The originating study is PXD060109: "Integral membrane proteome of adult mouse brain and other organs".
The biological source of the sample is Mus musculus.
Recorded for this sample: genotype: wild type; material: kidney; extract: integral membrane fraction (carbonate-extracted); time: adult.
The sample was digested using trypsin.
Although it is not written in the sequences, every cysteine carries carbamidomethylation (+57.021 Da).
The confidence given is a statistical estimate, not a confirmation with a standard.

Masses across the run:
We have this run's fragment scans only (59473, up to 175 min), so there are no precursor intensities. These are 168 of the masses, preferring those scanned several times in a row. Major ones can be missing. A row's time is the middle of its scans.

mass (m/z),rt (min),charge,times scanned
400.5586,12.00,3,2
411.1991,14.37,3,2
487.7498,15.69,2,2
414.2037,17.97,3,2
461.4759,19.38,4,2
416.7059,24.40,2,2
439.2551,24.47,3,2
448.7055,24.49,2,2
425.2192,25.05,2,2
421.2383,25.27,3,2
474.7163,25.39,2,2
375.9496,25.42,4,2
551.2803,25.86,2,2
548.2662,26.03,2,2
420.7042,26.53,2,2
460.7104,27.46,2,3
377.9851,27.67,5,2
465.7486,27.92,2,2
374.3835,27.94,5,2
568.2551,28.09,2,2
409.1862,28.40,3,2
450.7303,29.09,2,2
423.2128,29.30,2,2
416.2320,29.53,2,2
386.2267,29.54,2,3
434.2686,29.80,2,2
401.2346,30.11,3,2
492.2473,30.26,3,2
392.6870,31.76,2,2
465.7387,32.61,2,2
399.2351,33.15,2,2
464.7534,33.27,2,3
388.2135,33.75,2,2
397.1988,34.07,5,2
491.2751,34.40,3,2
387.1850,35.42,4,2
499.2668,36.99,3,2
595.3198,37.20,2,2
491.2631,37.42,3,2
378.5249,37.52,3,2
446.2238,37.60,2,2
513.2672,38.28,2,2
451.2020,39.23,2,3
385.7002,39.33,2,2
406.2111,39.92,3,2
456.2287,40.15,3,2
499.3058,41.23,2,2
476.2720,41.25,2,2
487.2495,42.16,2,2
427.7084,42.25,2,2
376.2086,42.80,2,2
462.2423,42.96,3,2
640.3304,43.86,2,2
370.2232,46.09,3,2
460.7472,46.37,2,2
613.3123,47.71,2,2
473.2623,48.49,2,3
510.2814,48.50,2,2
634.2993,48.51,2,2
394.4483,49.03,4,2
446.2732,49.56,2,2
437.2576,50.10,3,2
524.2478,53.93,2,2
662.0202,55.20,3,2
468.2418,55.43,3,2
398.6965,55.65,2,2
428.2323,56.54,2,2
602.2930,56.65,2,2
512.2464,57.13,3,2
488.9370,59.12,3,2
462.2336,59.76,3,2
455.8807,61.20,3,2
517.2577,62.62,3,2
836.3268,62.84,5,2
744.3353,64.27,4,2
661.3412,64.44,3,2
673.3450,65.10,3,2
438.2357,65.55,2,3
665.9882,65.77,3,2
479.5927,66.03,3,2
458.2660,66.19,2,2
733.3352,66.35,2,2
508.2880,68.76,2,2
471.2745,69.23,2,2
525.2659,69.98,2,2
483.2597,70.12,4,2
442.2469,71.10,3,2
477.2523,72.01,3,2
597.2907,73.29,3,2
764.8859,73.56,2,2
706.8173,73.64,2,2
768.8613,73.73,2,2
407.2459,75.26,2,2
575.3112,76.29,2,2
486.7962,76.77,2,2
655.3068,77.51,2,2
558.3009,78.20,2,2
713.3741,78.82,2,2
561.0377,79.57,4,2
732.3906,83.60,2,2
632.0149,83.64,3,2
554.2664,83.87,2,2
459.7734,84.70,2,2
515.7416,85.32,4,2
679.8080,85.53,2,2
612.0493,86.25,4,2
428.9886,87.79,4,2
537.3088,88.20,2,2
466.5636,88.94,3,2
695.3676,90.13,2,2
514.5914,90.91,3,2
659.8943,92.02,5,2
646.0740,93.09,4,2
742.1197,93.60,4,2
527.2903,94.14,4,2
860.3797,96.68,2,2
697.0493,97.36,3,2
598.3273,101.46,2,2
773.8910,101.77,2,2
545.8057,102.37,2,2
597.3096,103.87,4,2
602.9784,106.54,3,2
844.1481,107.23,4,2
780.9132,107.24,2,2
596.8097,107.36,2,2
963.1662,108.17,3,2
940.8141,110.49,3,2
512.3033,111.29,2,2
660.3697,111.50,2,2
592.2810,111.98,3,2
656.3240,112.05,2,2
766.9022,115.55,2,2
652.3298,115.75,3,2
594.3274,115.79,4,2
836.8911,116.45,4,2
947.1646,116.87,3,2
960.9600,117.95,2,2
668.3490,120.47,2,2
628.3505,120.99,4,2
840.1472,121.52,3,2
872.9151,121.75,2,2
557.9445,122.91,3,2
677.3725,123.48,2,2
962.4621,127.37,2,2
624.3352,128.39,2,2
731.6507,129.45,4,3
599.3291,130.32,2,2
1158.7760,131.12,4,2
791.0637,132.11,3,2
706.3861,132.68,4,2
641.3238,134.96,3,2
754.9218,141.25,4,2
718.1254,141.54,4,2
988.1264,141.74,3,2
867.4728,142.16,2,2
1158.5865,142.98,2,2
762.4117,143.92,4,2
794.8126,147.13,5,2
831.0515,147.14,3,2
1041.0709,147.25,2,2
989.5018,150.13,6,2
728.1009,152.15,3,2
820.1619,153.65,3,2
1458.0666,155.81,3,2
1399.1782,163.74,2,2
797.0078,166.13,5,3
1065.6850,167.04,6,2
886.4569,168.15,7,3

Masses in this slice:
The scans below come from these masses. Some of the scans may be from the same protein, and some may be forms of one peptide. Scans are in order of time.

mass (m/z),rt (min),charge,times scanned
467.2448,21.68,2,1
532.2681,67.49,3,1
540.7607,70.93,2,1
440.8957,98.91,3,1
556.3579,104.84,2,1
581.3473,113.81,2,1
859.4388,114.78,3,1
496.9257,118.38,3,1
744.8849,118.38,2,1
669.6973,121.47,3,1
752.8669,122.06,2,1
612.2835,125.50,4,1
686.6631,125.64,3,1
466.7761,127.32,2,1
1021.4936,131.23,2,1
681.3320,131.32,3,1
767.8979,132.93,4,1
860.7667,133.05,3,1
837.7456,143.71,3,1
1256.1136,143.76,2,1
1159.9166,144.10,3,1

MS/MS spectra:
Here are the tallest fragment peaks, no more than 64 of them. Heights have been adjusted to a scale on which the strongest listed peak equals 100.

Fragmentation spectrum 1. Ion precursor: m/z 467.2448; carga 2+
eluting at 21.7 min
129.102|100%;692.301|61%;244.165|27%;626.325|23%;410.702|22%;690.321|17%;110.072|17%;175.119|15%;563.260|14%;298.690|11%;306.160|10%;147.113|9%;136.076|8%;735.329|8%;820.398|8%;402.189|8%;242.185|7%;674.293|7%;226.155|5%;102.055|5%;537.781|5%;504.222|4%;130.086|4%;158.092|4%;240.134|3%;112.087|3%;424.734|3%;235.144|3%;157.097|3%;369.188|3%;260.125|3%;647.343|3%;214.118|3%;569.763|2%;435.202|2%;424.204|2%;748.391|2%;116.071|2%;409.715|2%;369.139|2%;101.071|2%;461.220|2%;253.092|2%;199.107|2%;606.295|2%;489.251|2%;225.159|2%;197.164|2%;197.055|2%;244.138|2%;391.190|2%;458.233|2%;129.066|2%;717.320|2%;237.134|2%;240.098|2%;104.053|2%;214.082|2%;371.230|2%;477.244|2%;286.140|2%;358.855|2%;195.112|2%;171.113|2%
Peptide call: LKEQEMR
ID confidence: 99%
From: V-type proton ATPase subunit d 2 (Atp6v0d2, Q80SY3)
What each peak is:
y5+: 692.301
y6++: 410.702
y1+: 175.119
y4+: 563.260
y2+: 306.160
y6+: 820.398
y6-NH3++: 402.189
b2+: 242.185
y5-H2O+: 674.293
Imm-E: 102.055
y1-NH3+: 158.092
Imm-R-NH3: 112.087
y3+: 435.202
Imm-Q: 101.071
b2-NH3+: 225.159
Imm-M: 104.053
b3+: 371.230

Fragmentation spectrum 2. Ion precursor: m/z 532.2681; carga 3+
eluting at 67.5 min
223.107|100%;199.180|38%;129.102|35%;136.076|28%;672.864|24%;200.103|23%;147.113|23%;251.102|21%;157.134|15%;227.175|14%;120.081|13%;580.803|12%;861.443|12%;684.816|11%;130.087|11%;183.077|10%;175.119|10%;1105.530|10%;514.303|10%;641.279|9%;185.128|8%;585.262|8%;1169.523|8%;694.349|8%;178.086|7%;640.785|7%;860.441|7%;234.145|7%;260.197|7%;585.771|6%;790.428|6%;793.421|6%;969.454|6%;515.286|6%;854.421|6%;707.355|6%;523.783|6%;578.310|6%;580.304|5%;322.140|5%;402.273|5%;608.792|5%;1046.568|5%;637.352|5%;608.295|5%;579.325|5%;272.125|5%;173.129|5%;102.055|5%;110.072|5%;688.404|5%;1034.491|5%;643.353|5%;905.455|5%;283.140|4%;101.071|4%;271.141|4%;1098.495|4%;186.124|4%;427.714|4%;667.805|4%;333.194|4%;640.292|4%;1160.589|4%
Peptide call: LLAQAEDFEQM[Oxidation]KR
ID confidence: 99%
From: V-type proton ATPase subunit d 2 (Atp6v0d2, Q80SY3)
What each peak is:
a2+: 199.180
b2+: 227.175
Imm-F: 120.081
y11++: 684.816
y1+: 175.119
y9-CH4SO+: 1105.530
y9++: 585.262
y9+: 1169.523
y10-NH3++: 640.785
y6-CH4SO+: 790.428
y7+: 969.454
y6+: 854.421
y5+: 707.355
y4+: 578.310
Imm-E: 102.055
y8-CH4SO+: 1034.491
y5-CH4SO+: 643.353
y7-CH4SO+: 905.455
Imm-Q: 101.071
int AQA: 271.141
y8+: 1098.495
y6++: 427.714
y10-H2O++: 640.292

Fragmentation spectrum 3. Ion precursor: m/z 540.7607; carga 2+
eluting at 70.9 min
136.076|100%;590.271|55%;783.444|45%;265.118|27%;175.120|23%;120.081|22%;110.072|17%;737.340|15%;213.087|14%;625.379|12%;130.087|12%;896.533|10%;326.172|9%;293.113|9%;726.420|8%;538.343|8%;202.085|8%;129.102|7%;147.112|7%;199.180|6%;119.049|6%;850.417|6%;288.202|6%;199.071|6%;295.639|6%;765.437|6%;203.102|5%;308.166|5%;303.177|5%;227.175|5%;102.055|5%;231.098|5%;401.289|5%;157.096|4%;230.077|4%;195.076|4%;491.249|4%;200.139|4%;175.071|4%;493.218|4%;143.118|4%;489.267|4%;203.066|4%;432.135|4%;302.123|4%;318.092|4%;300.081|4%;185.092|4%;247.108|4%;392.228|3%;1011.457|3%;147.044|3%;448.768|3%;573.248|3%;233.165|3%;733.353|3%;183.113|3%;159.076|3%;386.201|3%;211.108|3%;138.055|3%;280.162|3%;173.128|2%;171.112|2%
Peptide call: ETLFPTCGR
ID confidence: 99%
From: V-type proton ATPase subunit d 2 (Atp6v0d2, Q80SY3)
What each peak is:
y5+: 590.271
y1+: 175.120
Imm-F: 120.081
y6+: 737.340
b2-H2O+: 213.087
b3-H2O+: 326.172
y7+: 850.417
y5++: 295.639
a2+: 203.102
a1+: 102.055
b2+: 231.098
b4+: 491.249
y4+: 493.218
y5-NH3+: 573.248

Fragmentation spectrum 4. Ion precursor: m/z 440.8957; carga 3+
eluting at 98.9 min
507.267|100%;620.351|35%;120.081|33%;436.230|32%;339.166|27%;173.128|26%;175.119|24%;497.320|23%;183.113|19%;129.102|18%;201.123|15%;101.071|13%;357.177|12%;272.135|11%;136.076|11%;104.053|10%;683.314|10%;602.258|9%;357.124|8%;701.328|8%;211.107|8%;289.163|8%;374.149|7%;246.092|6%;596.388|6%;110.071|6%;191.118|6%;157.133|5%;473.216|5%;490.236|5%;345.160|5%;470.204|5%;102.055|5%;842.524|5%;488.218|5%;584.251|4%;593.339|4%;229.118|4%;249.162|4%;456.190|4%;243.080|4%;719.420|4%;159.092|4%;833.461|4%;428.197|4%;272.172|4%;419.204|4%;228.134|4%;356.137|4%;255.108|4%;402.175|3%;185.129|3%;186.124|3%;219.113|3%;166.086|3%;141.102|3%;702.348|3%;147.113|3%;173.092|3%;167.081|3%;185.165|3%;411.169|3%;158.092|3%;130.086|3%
Peptide call: EVQMNVLAFNR
ID confidence: 99%
From: V-type proton ATPase subunit d 2 (Atp6v0d2, Q80SY3)
What each peak is:
y4+: 507.267
y5+: 620.351
Imm-F: 120.081
y3+: 436.230
b3-H2O+: 339.166
y1+: 175.119
a2+: 201.123
Imm-Q: 101.071
b3+: 357.177
y2-NH3+: 272.135
Imm-M: 104.053
b6-H2O+: 683.314
b5+: 602.258
b6+: 701.328
b2-H2O+: 211.107
y2+: 289.163
int QMN: 374.149
int MN: 246.092
int AF-CO: 191.118
int LA-CO: 157.133
int VQMN: 473.216
y4-NH3+: 490.236
int MNV: 345.160
b4-H2O+: 470.204
a1+: 102.055
b4+: 488.218
b5-H2O+: 584.251
b2+: 229.118
y6+: 719.420
y7+: 833.461
y3-NH3+: 419.204
int VQ: 228.134
int LA: 185.129
int AF: 219.113
y1-NH3+: 158.092

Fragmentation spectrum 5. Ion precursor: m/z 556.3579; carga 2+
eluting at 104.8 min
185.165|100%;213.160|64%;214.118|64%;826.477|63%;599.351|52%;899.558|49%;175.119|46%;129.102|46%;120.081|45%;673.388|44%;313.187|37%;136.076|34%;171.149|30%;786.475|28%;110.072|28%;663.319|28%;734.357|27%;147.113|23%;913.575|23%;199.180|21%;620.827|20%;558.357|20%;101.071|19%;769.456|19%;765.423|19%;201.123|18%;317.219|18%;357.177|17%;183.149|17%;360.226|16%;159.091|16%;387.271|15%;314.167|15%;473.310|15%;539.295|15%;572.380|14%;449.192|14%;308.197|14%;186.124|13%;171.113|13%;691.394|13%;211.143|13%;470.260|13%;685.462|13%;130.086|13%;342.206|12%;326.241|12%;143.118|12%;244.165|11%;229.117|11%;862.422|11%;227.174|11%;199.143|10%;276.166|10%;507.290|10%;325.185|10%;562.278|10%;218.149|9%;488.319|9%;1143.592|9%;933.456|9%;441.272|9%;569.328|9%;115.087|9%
Peptide call: LVLLDAGIVAK
ID confidence: 99%
From: Uncharacterized aarF domain-containing protein kinase 2 (Adck2, Q6NSR3)
What each peak is:
a2+: 185.165
b2+: 213.160
y9+: 899.558
y1-H2O+: 129.102
y7+: 673.388
y8+: 786.475
y1+: 147.113
y6+: 558.357
y2-NH3+: 201.123
y3+: 317.219
int LDAG: 357.177
y1-NH3+: 130.086
b3+: 326.241
y5++: 244.165
y2+: 218.149
y9-H2O++: 441.272

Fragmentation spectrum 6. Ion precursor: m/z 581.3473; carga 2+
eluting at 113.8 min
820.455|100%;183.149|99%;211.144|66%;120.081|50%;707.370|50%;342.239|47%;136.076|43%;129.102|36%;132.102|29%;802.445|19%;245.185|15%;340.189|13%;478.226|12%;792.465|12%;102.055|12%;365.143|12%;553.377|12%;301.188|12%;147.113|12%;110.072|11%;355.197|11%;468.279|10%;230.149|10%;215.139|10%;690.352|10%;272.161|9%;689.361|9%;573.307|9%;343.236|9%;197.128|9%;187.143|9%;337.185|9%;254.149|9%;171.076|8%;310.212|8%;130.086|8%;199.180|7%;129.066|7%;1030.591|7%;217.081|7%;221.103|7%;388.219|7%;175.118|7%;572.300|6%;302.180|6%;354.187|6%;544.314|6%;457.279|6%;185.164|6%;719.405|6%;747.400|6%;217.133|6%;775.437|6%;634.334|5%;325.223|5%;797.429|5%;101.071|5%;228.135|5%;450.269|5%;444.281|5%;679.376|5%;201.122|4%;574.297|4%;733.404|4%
Peptide call: TKINSYIPIL
ID confidence: 99%
From: V-type proton ATPase subunit d 2 (Atp6v0d2, Q80SY3)
What each peak is:
b7+: 820.455
b6+: 707.370
y3+: 342.239
Imm-Y: 136.076
y1+: 132.102
b7-H2O+: 802.445
y2+: 245.185
int INSY: 478.226
a7+: 792.465
int NSY: 365.143
b2+: 230.149
b6-NH3+: 690.352
b6-H2O+: 689.361
b3+: 343.236
b9+: 1030.591
b6++: 354.187
b5+: 544.314
b4+: 457.279
b3-H2O+: 325.223
a6+: 679.376

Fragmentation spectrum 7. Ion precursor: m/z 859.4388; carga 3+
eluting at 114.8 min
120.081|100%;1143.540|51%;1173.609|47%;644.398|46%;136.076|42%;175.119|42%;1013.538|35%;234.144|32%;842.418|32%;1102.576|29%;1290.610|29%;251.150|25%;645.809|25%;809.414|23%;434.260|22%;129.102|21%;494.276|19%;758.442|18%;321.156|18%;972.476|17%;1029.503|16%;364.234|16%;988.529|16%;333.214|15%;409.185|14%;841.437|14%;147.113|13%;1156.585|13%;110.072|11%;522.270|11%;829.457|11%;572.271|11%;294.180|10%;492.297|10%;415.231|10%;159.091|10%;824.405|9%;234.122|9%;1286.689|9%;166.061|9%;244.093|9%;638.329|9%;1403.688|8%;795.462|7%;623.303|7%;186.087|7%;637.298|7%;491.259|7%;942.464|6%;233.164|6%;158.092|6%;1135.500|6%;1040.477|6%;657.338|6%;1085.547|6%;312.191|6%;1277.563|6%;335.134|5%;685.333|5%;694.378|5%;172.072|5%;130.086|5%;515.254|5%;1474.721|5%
Peptide call: IHLQTTDYGNFLANETNPLTVSK
ID confidence: 99%
From: V-type proton ATPase subunit d 2 (Atp6v0d2, Q80SY3)
What each peak is:
Imm-F: 120.081
b10+: 1143.540
y11+: 1173.609
y6+: 644.398
Imm-Y: 136.076
y2+: 234.144
y10+: 1102.576
b11+: 1290.610
b2+: 251.150
b11++: 645.809
b7+: 809.414
y4+: 434.260
y1-H2O+: 129.102
y7+: 758.442
b8+: 972.476
b9+: 1029.503
b3+: 364.234
y9+: 988.529
y3+: 333.214
y1+: 147.113
y11-NH3+: 1156.585
Imm-H: 110.072
b10++: 572.271
int PLT-H2O: 294.180
b4+: 492.297
y12+: 1286.689
int NE: 244.093
b12+: 1403.688
int AN: 186.087
b11-NH3++: 637.298
int AN-CO: 158.092
y10-NH3+: 1085.547
int PLT: 312.191
int YGN: 335.134
int GN: 172.072
y1-NH3+: 130.086
b9++: 515.254
b13+: 1474.721

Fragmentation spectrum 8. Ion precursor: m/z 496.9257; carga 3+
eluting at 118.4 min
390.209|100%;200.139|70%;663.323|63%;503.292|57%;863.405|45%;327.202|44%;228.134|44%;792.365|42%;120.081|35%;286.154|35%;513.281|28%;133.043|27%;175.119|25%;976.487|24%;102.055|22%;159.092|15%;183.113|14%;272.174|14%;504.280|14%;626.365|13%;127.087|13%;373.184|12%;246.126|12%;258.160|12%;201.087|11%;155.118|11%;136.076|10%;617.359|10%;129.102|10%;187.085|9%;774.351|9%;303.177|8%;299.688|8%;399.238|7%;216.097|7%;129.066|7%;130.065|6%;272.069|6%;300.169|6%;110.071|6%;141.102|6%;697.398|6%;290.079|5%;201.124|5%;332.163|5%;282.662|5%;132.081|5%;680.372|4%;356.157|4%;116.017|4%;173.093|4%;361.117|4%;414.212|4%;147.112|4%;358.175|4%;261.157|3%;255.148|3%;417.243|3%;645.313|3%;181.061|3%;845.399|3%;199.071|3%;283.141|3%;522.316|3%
Peptide call: NIVWIAECISQR
ID confidence: 99%
From: V-type proton ATPase subunit d 2 (Atp6v0d2, Q80SY3)
What each peak is:
y3+: 390.209
a2+: 200.139
y5+: 663.323
y4+: 503.292
y7+: 863.405
b3+: 327.202
b2+: 228.134
y6+: 792.365
y2-NH3+: 286.154
b4+: 513.281
Imm-C(cam): 133.043
y1+: 175.119
y8+: 976.487
Imm-E: 102.055
Imm-W: 159.092
int IS-H2O: 183.113
int WI-CO: 272.174
b5+: 626.365
y3-NH3+: 373.184
int AE: 201.087
y6-H2O+: 774.351
y2+: 303.177
int IVW: 399.238
int SQ: 216.097
int EC-H2O: 272.069
int WI: 300.169
b6+: 697.398
int EC: 290.079
int IS: 201.124
y5++: 332.163
b6-NH3+: 680.372
int AE-CO: 173.093
int AEC: 361.117
y5-H2O+: 645.313
y7-H2O+: 845.399

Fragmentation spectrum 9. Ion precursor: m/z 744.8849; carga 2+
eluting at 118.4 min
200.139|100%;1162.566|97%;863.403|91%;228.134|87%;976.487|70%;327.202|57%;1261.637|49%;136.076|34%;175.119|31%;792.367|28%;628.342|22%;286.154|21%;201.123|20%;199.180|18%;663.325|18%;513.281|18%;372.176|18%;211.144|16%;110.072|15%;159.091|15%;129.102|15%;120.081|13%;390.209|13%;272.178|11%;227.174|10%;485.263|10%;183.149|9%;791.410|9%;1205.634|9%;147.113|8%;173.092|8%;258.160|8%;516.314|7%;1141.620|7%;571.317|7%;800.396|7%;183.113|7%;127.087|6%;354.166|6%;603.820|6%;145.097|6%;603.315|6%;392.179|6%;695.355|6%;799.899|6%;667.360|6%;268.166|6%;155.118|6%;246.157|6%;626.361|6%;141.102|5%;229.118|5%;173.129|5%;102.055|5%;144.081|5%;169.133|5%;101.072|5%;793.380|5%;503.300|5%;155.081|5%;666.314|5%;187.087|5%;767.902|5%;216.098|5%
The same neutral mass as scan 8, at another charge and at about the same time. Shared peaks include that scan's b4+, b5+, y1+, y3+, y5+, y6+, y7+ and y8+.
Peptide call: NIVWIAECISQR
ID confidence: 99%
From: V-type proton ATPase subunit d 2 (Atp6v0d2, Q80SY3)
What each peak is:
a2+: 200.139
y9+: 1162.566
y7+: 863.403
b2+: 228.134
y8+: 976.487
b3+: 327.202
y10+: 1261.637
y1+: 175.119
y6+: 792.367
y2-NH3+: 286.154
int IS: 201.123
y5+: 663.325
b4+: 513.281
Imm-W: 159.091
y3+: 390.209
int IS-H2O: 183.113
b5+: 626.361
int IS-CO: 173.129
Imm-E: 102.055
Imm-Q: 101.072
int SQ: 216.098

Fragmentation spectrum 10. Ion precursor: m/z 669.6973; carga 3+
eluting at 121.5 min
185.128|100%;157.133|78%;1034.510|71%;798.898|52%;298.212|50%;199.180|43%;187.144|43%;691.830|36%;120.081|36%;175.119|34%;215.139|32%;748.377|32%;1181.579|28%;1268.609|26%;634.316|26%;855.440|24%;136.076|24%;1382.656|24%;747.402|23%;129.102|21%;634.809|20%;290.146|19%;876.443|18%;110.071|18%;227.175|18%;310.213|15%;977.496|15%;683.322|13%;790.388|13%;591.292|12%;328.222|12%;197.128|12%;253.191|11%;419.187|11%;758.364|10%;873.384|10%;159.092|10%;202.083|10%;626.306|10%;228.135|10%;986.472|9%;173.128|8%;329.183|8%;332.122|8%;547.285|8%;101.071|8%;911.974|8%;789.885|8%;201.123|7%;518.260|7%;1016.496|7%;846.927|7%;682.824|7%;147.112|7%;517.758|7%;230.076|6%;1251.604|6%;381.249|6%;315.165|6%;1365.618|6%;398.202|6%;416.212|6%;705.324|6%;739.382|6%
Peptide call: ALIITLNSFGTELSKEDR
ID confidence: 99%
From: V-type proton ATPase subunit d 2 (Atp6v0d2, Q80SY3)
What each peak is:
b2+: 185.128
a2+: 157.133
y9+: 1034.510
y14++: 798.898
b3+: 298.212
int LI-CO: 199.180
int IT-CO: 187.144
y12++: 691.830
Imm-F: 120.081
y1+: 175.119
int IT: 215.139
y13++: 748.377
y10+: 1181.579
y11+: 1268.609
y5+: 634.316
y15++: 855.440
y12+: 1382.656
y6+: 747.402
y11++: 634.809
y2+: 290.146
y7+: 876.443
int LI: 227.175
int IIT-H2O: 310.213
y8+: 977.496
y12-NH3++: 683.322
y14-NH3++: 790.388
y10++: 591.292
int IIT: 328.222
int IT-H2O: 197.128
y3+: 419.187
int NS: 202.083
int LN: 228.135
int LS-CO: 173.128
int TLN: 329.183
y4+: 547.285
y16++: 911.974
y14-H2O++: 789.885
int LS: 201.123
y9++ iso1: 518.260
y9-H2O+: 1016.496
y15-NH3++: 846.927
y12-H2O++: 682.824
y9++: 517.758
int LNS: 315.165
y12-NH3+: 1365.618
int TLNS: 416.212

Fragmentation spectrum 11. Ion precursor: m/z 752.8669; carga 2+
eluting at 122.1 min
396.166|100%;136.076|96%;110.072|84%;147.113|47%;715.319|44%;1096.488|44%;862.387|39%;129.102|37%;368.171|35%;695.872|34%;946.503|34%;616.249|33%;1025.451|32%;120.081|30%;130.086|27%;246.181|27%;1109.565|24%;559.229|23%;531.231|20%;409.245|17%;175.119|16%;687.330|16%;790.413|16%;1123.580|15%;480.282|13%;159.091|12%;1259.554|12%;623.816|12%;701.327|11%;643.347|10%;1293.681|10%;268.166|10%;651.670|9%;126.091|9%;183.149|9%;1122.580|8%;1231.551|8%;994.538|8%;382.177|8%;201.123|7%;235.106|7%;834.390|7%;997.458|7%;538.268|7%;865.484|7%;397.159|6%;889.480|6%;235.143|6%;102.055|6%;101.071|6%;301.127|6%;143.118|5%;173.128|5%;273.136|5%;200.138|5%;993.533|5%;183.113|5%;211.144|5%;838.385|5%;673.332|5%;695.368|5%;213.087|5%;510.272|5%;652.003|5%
Peptide call: [Gln->pyro-Glu]-QFHYGVFYAYVK
ID confidence: 99%
From: V-type proton ATPase subunit d 2 (Atp6v0d2, Q80SY3)
What each peak is:
b3+: 396.166
Imm-Y: 136.076
Imm-H: 110.072
y1+: 147.113
b6+: 715.319
b9+: 1096.488
b7+: 862.387
y1-H2O+: 129.102
a3+: 368.171
y8+: 946.503
b5+: 616.249
b8+: 1025.451
Imm-F: 120.081
y1-NH3+: 130.086
y2+: 246.181
y9+: 1109.565
b4+: 559.229
a4+: 531.231
y3+: 409.245
y6+: 790.413
y4+: 480.282
b10+: 1259.554
y10++: 623.816
y5+: 643.347
a10+: 1231.551
int FYA: 382.177
int YA: 235.106
a7+: 834.390
a8+: 997.458
y7+: 889.480
Imm-Q: 101.071
int HY: 301.127
int HY-CO: 273.136

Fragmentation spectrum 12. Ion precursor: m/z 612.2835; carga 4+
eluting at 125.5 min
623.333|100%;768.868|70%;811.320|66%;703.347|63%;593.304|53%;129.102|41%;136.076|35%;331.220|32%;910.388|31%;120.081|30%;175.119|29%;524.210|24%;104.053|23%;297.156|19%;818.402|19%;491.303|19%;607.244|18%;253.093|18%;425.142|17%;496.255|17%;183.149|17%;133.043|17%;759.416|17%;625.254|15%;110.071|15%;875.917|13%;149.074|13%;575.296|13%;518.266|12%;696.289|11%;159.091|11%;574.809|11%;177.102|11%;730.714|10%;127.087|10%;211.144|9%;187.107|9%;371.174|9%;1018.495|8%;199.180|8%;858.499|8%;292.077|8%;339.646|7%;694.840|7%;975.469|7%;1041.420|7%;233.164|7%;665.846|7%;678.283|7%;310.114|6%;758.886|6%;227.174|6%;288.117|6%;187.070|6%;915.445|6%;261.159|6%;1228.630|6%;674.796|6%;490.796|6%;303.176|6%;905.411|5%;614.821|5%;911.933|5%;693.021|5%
Peptide call: DHGDVTADVMCPILEFEADRR
ID confidence: 99%
From: V-type proton ATPase subunit d 2 (Atp6v0d2, Q80SY3)
What each peak is:
y10++: 623.333
y12++: 768.868
b8+: 811.320
y11++: 703.347
y2+: 331.220
b9+: 910.388
Imm-F: 120.081
y1+: 175.119
b5+: 524.210
Imm-M: 104.053
y13++: 818.402
b6-H2O+: 607.244
b2+: 253.093
b4+: 425.142
int PI-CO: 183.149
Imm-C(cam): 133.043
b6+: 625.254
Imm-H: 110.071
y14++: 875.917
y8++: 518.266
b7+: 696.289
y9++: 574.809
int PI: 211.144
int CPI: 371.174
y8-NH3+: 1018.495
int IL-CO: 199.180
int MC: 292.077
b7-H2O++: 339.646
y11-NH3++: 694.840
b10+: 1041.420
b7-H2O+: 678.283
b3+: 310.114
int IL: 227.174
int TAD: 288.117
int AD: 187.070
y10-NH3+: 1228.630
y7-NH3+: 905.411
y10-NH3++: 614.821

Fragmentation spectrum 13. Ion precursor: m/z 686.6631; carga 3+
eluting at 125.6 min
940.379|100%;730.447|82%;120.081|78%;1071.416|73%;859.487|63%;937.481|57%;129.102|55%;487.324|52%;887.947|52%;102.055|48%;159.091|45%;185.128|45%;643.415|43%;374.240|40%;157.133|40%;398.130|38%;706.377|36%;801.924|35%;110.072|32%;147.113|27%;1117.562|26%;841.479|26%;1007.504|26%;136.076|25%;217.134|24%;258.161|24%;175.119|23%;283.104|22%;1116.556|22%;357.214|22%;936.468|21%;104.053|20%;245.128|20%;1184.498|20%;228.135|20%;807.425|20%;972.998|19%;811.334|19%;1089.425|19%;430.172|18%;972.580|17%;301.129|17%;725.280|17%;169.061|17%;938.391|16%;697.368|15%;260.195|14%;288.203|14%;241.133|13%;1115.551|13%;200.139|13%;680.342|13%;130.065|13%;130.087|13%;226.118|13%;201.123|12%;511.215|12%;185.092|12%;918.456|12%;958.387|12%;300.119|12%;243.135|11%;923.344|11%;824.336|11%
Peptide call: FTEM[Oxidation]EAVNIAETPSDLFK
ID confidence: 90%
From: V-type proton ATPase subunit d 2 (Atp6v0d2, Q80SY3)
What each peak is:
Imm-F: 120.081
y1-H2O+: 129.102
Imm-E: 102.055
y6+: 706.377
y1+: 147.113
y9+: 1007.504
y8+: 936.468
Imm-M: 104.053
y7+: 807.425
b6+: 725.280
b8+: 938.391
y1-NH3+: 130.087
y8-H2O+: 918.456

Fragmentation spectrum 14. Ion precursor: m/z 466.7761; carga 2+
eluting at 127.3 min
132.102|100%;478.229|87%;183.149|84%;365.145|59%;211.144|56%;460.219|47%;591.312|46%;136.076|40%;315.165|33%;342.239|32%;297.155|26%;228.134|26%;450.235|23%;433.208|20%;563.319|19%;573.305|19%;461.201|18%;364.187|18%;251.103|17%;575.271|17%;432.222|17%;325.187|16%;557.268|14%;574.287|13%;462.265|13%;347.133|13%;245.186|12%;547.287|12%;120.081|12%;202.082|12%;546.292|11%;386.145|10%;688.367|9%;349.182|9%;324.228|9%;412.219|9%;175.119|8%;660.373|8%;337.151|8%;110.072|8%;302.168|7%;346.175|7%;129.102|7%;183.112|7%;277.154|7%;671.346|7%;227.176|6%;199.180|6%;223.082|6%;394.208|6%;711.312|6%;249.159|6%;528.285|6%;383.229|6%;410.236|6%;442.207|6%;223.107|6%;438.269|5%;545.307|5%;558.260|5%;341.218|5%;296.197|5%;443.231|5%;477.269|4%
Compared with scan 6, this peptide measures about 229.14 Da lighter. Shared peaks include scan 6's y1+, y2+ and y3+. Moved by the same mass: that scan's b4+ to 228.134 (b2+ here), b5+ to 315.165 (b3+ here), b6+ to 478.229 (b4+ here), b7+ to 591.312 (b5+ here).
Peptide call: INSYIPIL
ID confidence: 99%
From: V-type proton ATPase subunit d 2 (Atp6v0d2, Q80SY3)
What each peak is:
y1+: 132.102
b4+: 478.229
int IP-CO: 183.149
int NSY: 365.145
int IP: 211.144
b4-H2O+: 460.219
b5+: 591.312
Imm-Y: 136.076
b3+: 315.165
y3+: 342.239
b3-H2O+: 297.155
b2+: 228.134
a4+: 450.235
a5+: 563.319
b5-H2O+: 573.305
b4-NH3+: 461.201
int SYI: 364.187
int SY: 251.103
b5-NH3+: 574.287
int NSY-H2O: 347.133
y2+: 245.186
int NS: 202.082
b6+: 688.367
y3-H2O+: 324.228
a6+: 660.373
int SYI-H2O: 346.175
int YI: 277.154
b6-NH3+: 671.346
y2-H2O+: 227.176
int YI-CO: 249.159
int SY-CO: 223.107

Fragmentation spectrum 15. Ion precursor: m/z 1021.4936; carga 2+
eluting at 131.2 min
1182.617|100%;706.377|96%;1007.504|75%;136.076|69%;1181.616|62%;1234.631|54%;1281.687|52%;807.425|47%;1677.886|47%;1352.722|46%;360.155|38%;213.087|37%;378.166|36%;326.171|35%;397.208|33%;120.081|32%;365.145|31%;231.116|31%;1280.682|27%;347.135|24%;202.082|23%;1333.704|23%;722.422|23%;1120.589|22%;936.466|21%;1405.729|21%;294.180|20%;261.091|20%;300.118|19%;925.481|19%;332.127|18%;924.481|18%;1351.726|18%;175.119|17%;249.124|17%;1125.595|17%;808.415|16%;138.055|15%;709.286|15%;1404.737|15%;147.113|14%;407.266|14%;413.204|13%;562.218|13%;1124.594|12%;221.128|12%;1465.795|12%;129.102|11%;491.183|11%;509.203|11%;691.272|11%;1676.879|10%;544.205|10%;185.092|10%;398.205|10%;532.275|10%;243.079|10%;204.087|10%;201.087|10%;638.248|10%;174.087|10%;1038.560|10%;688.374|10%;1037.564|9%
Compared with scan 13, this peptide measures about 15.99 Da lighter. The peaks in common include that scan's y1+, y6+, y7+, y8+ and y9+. Shifted by that mass: that scan's b6+ to 709.286.
Peptide call: FTEMEAVNIAETPSDLFK
ID confidence: 99%
From: V-type proton ATPase subunit d 2 (Atp6v0d2, Q80SY3)
What each peak is:
y6+: 706.377
y9+: 1007.504
y11+: 1234.631
y7+: 807.425
b3-H2O+: 360.155
b3+: 378.166
Imm-F: 120.081
b2-H2O+: 231.116
y12+: 1333.704
y10+: 1120.589
y8+: 936.466
y13+ iso1: 1405.729
y2+: 294.180
int PSD: 300.118
int MEA: 332.127
b2+: 249.124
b6+: 709.286
y13+: 1404.737
y1+: 147.113
y3+: 407.266
int PSDL: 413.204
a2+: 221.128
y1-H2O+: 129.102
int TEME: 491.183
b4+: 509.203
b6-H2O+: 691.272
b5+: 638.248

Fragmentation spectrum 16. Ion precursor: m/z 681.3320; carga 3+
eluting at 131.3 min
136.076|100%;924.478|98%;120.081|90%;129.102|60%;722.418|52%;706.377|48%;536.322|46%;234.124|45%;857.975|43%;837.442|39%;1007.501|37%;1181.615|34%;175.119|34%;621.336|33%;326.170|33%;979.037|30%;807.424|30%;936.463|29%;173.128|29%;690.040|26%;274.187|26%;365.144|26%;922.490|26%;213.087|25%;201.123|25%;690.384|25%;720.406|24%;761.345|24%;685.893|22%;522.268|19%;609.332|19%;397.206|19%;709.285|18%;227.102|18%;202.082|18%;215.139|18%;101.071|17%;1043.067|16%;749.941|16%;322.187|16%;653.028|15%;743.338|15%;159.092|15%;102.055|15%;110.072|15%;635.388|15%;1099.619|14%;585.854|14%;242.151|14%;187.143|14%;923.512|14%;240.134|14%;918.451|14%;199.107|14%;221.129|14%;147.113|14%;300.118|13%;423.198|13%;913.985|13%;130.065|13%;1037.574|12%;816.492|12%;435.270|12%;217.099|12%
Same neutral mass as scan 15, at another charge and at about the same time. Shared peaks include scan 15's b6+, y1+, y6+, y7+, y8+ and y9+.
Peptide call: FTEMEAVNIAETPSDLFK
ID confidence: 90%
From: V-type proton ATPase subunit d 2 (Atp6v0d2, Q80SY3)
What each peak is:
Imm-F: 120.081
y1-H2O+: 129.102
y6+: 706.377
y9+: 1007.501
y7+: 807.424
y8+: 936.463
b6+: 709.285
Imm-E: 102.055
y8-H2O+: 918.451
a2+: 221.129
y1+: 147.113

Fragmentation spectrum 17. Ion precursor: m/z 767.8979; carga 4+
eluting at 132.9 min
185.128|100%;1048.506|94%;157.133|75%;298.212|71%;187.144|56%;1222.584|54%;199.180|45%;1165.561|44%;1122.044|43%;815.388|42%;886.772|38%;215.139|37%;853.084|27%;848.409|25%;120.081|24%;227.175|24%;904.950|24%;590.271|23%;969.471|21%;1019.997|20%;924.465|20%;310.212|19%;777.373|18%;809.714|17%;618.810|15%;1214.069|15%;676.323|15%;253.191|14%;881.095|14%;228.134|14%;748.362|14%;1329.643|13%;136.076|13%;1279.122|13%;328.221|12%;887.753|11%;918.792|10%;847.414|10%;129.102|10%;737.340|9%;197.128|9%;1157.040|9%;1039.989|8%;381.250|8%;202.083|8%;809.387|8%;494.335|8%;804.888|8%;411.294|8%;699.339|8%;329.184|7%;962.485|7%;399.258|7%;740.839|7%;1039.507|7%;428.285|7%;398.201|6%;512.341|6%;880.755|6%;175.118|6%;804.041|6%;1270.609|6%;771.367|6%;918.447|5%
Against scan 10, the neutral mass is about 1061.49 Da heavier. The peaks in common include that scan's b2+, b3+ and y1+. Moved by the same mass, divided by the ion's charge: that scan's y9++ to 1048.506 (y18++ here), y10++ to 1122.044 (y19++ here), y11++ to 1165.561 (y20++ here), y12++ to 1222.584 (y21++ here), y13++ to 1279.122 (y22++ here).
Peptide call: ALIITLNSFGTELSKEDRETLFPTCGR
ID confidence: 99%
From: V-type proton ATPase subunit d 2 (Atp6v0d2, Q80SY3)
What each peak is:
b2+: 185.128
y18++: 1048.506
a2+: 157.133
b3+: 298.212
int IT-CO: 187.144
y21++: 1222.584
int LI-CO: 199.180
y20++: 1165.561
y19++: 1122.044
y21+++: 815.388
y23+++: 886.772
int IT: 215.139
y22+++: 853.084
y14++: 848.409
Imm-F: 120.081
int LI: 227.175
y15++: 904.950
y5+: 590.271
y16++: 969.471
y17++: 1019.997
y24+++: 924.465
int IIT-H2O: 310.212
y20+++: 777.373
y10++: 618.810
y21-NH3++: 1214.069
y11++: 676.323
int LN: 228.134
y19+++: 748.362
y23++: 1329.643
y22++: 1279.122
int IIT: 328.221
y6+: 737.340
int IT-H2O: 197.128
y20-NH3++: 1157.040
y18-NH3++: 1039.989
int NS: 202.083
b5-H2O+: 494.335
y13++: 804.888
b4+: 411.294
y18+++: 699.339
int TLN: 329.184
y12++: 740.839
y18-H2O++: 1039.507
b5+: 512.341
y1+: 175.118
y22-NH3++: 1270.609

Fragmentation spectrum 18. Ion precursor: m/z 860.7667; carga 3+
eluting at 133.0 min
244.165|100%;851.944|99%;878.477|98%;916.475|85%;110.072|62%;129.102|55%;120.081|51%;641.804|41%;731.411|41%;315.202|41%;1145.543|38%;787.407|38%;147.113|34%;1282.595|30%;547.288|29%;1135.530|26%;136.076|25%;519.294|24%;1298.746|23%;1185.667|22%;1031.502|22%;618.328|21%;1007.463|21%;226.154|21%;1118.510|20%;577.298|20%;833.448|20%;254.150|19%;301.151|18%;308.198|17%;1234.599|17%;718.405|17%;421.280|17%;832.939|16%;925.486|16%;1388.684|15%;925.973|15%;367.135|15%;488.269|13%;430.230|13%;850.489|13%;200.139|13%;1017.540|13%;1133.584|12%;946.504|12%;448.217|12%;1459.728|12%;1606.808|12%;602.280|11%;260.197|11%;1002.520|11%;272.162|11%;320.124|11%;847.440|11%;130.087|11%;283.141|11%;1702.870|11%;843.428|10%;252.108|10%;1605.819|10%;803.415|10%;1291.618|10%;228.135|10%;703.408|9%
Peptide call: ASLLTQQDYVNLVQCETLEDLK
ID confidence: 90%
From: V-type proton ATPase subunit d 2 (Atp6v0d2, Q80SY3)
What each peak is:
a3+: 244.165
y1-H2O+: 129.102
y1+: 147.113
y9+: 1135.530
Imm-Y: 136.076
y8+: 1007.463
y9-NH3+: 1118.510
b3-H2O+: 254.150
y10+: 1234.599
y6+: 718.405
y2+: 260.197
b3+: 272.162
y7+: 847.440
y1-NH3+: 130.087
Likely co-fragmented peptide: KGDFVALFPPLIHNDPEIFDAPK/3 at m/z 860.79, with b3+ 301.151, y3+ 315.202, y4+ 430.230, b4+ 448.217, b5+ 547.288, y5+ 577.298, b6+ 618.328, b7+ 731.411, b8+ 878.477, y8+ 916.475, y9+ 1031.502, y10+ 1145.543, b11+ 1185.667, b12+ 1298.746, y14+ 1605.819

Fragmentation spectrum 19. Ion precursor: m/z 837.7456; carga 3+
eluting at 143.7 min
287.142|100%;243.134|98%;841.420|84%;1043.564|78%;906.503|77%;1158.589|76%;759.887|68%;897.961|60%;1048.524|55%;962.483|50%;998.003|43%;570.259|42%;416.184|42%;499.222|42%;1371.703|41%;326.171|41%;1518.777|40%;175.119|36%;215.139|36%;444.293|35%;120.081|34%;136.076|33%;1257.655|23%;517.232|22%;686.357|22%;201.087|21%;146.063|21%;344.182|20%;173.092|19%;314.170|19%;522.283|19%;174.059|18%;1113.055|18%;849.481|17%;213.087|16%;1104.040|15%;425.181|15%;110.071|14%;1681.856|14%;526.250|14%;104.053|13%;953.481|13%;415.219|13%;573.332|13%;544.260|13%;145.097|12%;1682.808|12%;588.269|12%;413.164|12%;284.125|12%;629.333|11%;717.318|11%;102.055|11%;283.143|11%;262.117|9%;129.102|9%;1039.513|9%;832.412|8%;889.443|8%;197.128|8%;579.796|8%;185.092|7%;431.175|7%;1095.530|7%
Peptide call: [Acetyl]-MLETAELYFNVDHGYLEGLVR
ID confidence: 99%
From: V-type proton ATPase subunit d 2 (Atp6v0d2, Q80SY3)
What each peak is:
b2+: 287.142
int LE: 243.134
y14++: 841.420
y9+: 1043.564
y8+: 906.503
y10+: 1158.589
y13++: 759.887
y15++: 897.961
y18++: 1048.524
y16++: 962.483
y17++: 998.003
b5-H2O+: 570.259
b3+: 416.184
b4-H2O+: 499.222
y12+: 1371.703
int LET-H2O: 326.171
y13+: 1518.777
y1+: 175.119
int LE-CO: 215.139
y4+: 444.293
Imm-F: 120.081
Imm-Y: 136.076
y11+: 1257.655
b4+: 517.232
y12++: 686.357
int AE: 201.087
a1+: 146.063
int LET: 344.182
int TA: 173.092
int AEL: 314.170
y9++: 522.283
b1+: 174.059
y19++: 1113.055
y7+: 849.481
y19-H2O++: 1104.040
int YFN: 425.181
Imm-H: 110.071
Imm-M: 104.053
y16-H2O++: 953.481
int LETA: 415.219
y5+: 573.332
int TA-CO: 145.097
b5+: 588.269
y11++: 629.333
b6+: 717.318
Imm-E: 102.055
int FN: 262.117
y18-H2O++: 1039.513
y14-H2O++: 832.412
y15-NH3++: 889.443
y10++: 579.796
int ETAE: 431.175

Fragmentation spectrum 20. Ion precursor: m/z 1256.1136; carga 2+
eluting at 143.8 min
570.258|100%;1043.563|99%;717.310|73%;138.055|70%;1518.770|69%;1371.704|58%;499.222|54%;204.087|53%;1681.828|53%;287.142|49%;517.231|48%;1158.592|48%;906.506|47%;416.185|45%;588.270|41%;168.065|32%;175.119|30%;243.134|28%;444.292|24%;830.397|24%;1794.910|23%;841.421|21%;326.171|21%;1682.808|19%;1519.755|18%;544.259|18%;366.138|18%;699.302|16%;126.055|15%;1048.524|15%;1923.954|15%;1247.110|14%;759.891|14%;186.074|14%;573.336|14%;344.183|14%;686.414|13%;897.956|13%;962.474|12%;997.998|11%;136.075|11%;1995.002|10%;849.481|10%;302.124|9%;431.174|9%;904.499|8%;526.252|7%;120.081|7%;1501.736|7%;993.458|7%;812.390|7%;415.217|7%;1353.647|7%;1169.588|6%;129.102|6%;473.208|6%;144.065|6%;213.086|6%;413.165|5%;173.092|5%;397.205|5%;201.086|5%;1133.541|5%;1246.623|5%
The same neutral mass as scan 19, at another charge and at about the same time. Recurring here: that scan's y12+, y13+, y13++, y14++, y15++, y16++, y17++ and y18++.
Peptide call: [Acetyl]-MLETAELYFNVDHGYLEGLVR
ID confidence: 99%
From: V-type proton ATPase subunit d 2 (Atp6v0d2, Q80SY3)
What each peak is:
b5-H2O+: 570.258
y9+: 1043.563
b6+: 717.310
y13+: 1518.770
y12+: 1371.704
b4-H2O+: 499.222
y14+: 1681.828
b2+: 287.142
b4+: 517.231
y10+: 1158.592
y8+: 906.506
b3+: 416.185
b5+: 588.270
y1+: 175.119
int LE: 243.134
y4+: 444.292
b7+: 830.397
y15+: 1794.910
y14++: 841.421
int LET-H2O: 326.171
b6-H2O+: 699.302
y18++: 1048.524
y16+: 1923.954
precursor-H2O++: 1247.110
y13++: 759.891
y5+: 573.336
int LET: 344.183
y6+: 686.414
y15++: 897.956
y16++: 962.474
y17++: 997.998
Imm-Y: 136.075
y17+: 1995.002
y7+: 849.481
int ETAE: 431.174
Imm-F: 120.081
y13-NH3+: 1501.736
b8+: 993.458
b7-H2O+: 812.390
int LETA: 415.217
b11+: 1353.647
y20++: 1169.588
int TA: 173.092
int AE: 201.086

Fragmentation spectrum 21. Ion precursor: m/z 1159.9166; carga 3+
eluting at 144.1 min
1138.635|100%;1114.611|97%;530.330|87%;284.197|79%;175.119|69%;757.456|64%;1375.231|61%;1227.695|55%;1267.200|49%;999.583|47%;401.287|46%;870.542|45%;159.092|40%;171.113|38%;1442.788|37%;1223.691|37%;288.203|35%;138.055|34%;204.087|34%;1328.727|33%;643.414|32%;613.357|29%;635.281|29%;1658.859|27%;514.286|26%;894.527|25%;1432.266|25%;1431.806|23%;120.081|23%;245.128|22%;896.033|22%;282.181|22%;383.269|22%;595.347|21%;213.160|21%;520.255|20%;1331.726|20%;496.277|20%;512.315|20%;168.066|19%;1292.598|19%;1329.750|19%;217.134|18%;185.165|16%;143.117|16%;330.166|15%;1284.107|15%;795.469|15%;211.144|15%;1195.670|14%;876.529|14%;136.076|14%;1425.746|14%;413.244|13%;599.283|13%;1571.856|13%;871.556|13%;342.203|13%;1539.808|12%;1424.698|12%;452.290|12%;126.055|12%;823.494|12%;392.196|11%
Peptide call: AVLVETPLAPFFQDCMSENTLDELNIELLR
ID confidence: 99%
From: V-type proton ATPase subunit d 2 (Atp6v0d2, Q80SY3)
What each peak is:
y9+: 1114.611
y4+: 530.330
b3+: 284.197
y1+: 175.119
y6+: 757.456
y10+: 1227.695
y8+: 999.583
y3+: 401.287
y7+: 870.542
b2+: 171.113
y12+: 1442.788
y2+: 288.203
y5+: 643.414
b6+: 613.357
int PFFQD: 635.281
y14+: 1658.859
b9+: 894.527
Imm-F: 120.081
int PF: 245.128
int PLA: 282.181
b4+: 383.269
b6-H2O+: 595.347
int VL: 213.160
int PFFQ: 520.255
y4-H2O+: 512.315
y21++: 1292.598
int PF-CO: 217.134
int VL-CO: 185.165
a2+: 143.117
int VET: 330.166
int PL: 211.144
y12-NH3+: 1425.746
int LVE: 342.203
b8+: 823.494
int PFF: 392.196

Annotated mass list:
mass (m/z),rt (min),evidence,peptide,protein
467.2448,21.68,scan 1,LKEQEMR,Atp6v0d2
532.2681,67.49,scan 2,LLAQAEDFEQM[Oxidation]KR,Atp6v0d2
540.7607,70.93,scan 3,ETLFPTCGR,Atp6v0d2
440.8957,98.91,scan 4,EVQMNVLAFNR,Atp6v0d2
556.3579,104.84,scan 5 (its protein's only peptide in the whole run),LVLLDAGIVAK,Adck2 (rests on one peptide)
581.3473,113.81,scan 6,TKINSYIPIL,Atp6v0d2
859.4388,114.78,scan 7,IHLQTTDYGNFLANETNPLTVSK,Atp6v0d2
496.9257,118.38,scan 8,NIVWIAECISQR,Atp6v0d2
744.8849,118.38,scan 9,NIVWIAECISQR,Atp6v0d2
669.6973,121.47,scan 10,ALIITLNSFGTELSKEDR,Atp6v0d2
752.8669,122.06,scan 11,[Gln->pyro-Glu]-QFHYGVFYAYVK,Atp6v0d2
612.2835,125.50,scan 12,DHGDVTADVMCPILEFEADRR,Atp6v0d2
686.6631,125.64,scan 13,FTEM[Oxidation]EAVNIAETPSDLFK,Atp6v0d2
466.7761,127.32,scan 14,INSYIPIL,Atp6v0d2
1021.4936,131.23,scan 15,FTEMEAVNIAETPSDLFK,Atp6v0d2
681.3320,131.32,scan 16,FTEMEAVNIAETPSDLFK,Atp6v0d2
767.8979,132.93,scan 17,ALIITLNSFGTELSKEDRETLFPTCGR,Atp6v0d2
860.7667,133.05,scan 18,ASLLTQQDYVNLVQCETLEDLK,Atp6v0d2
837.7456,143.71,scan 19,[Acetyl]-MLETAELYFNVDHGYLEGLVR,Atp6v0d2
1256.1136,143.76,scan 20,[Acetyl]-MLETAELYFNVDHGYLEGLVR,Atp6v0d2
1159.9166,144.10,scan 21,AVLVETPLAPFFQDCMSENTLDELNIELLR,Atp6v0d2

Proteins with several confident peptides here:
- Scans 1, 2, 3, 4, 6, 7, 8, 9, 10, 11, 12, 13, 14, 15, 16, 17, 18, 19, 20 and 21: 16 peptides of V-type proton ATPase subunit d 2 (Atp6v0d2, Q80SY3). These scans cover residues 1-21, 25-69, 135-182, 199-246, 254-266, 297-338 and 341-350 of its 350 residues.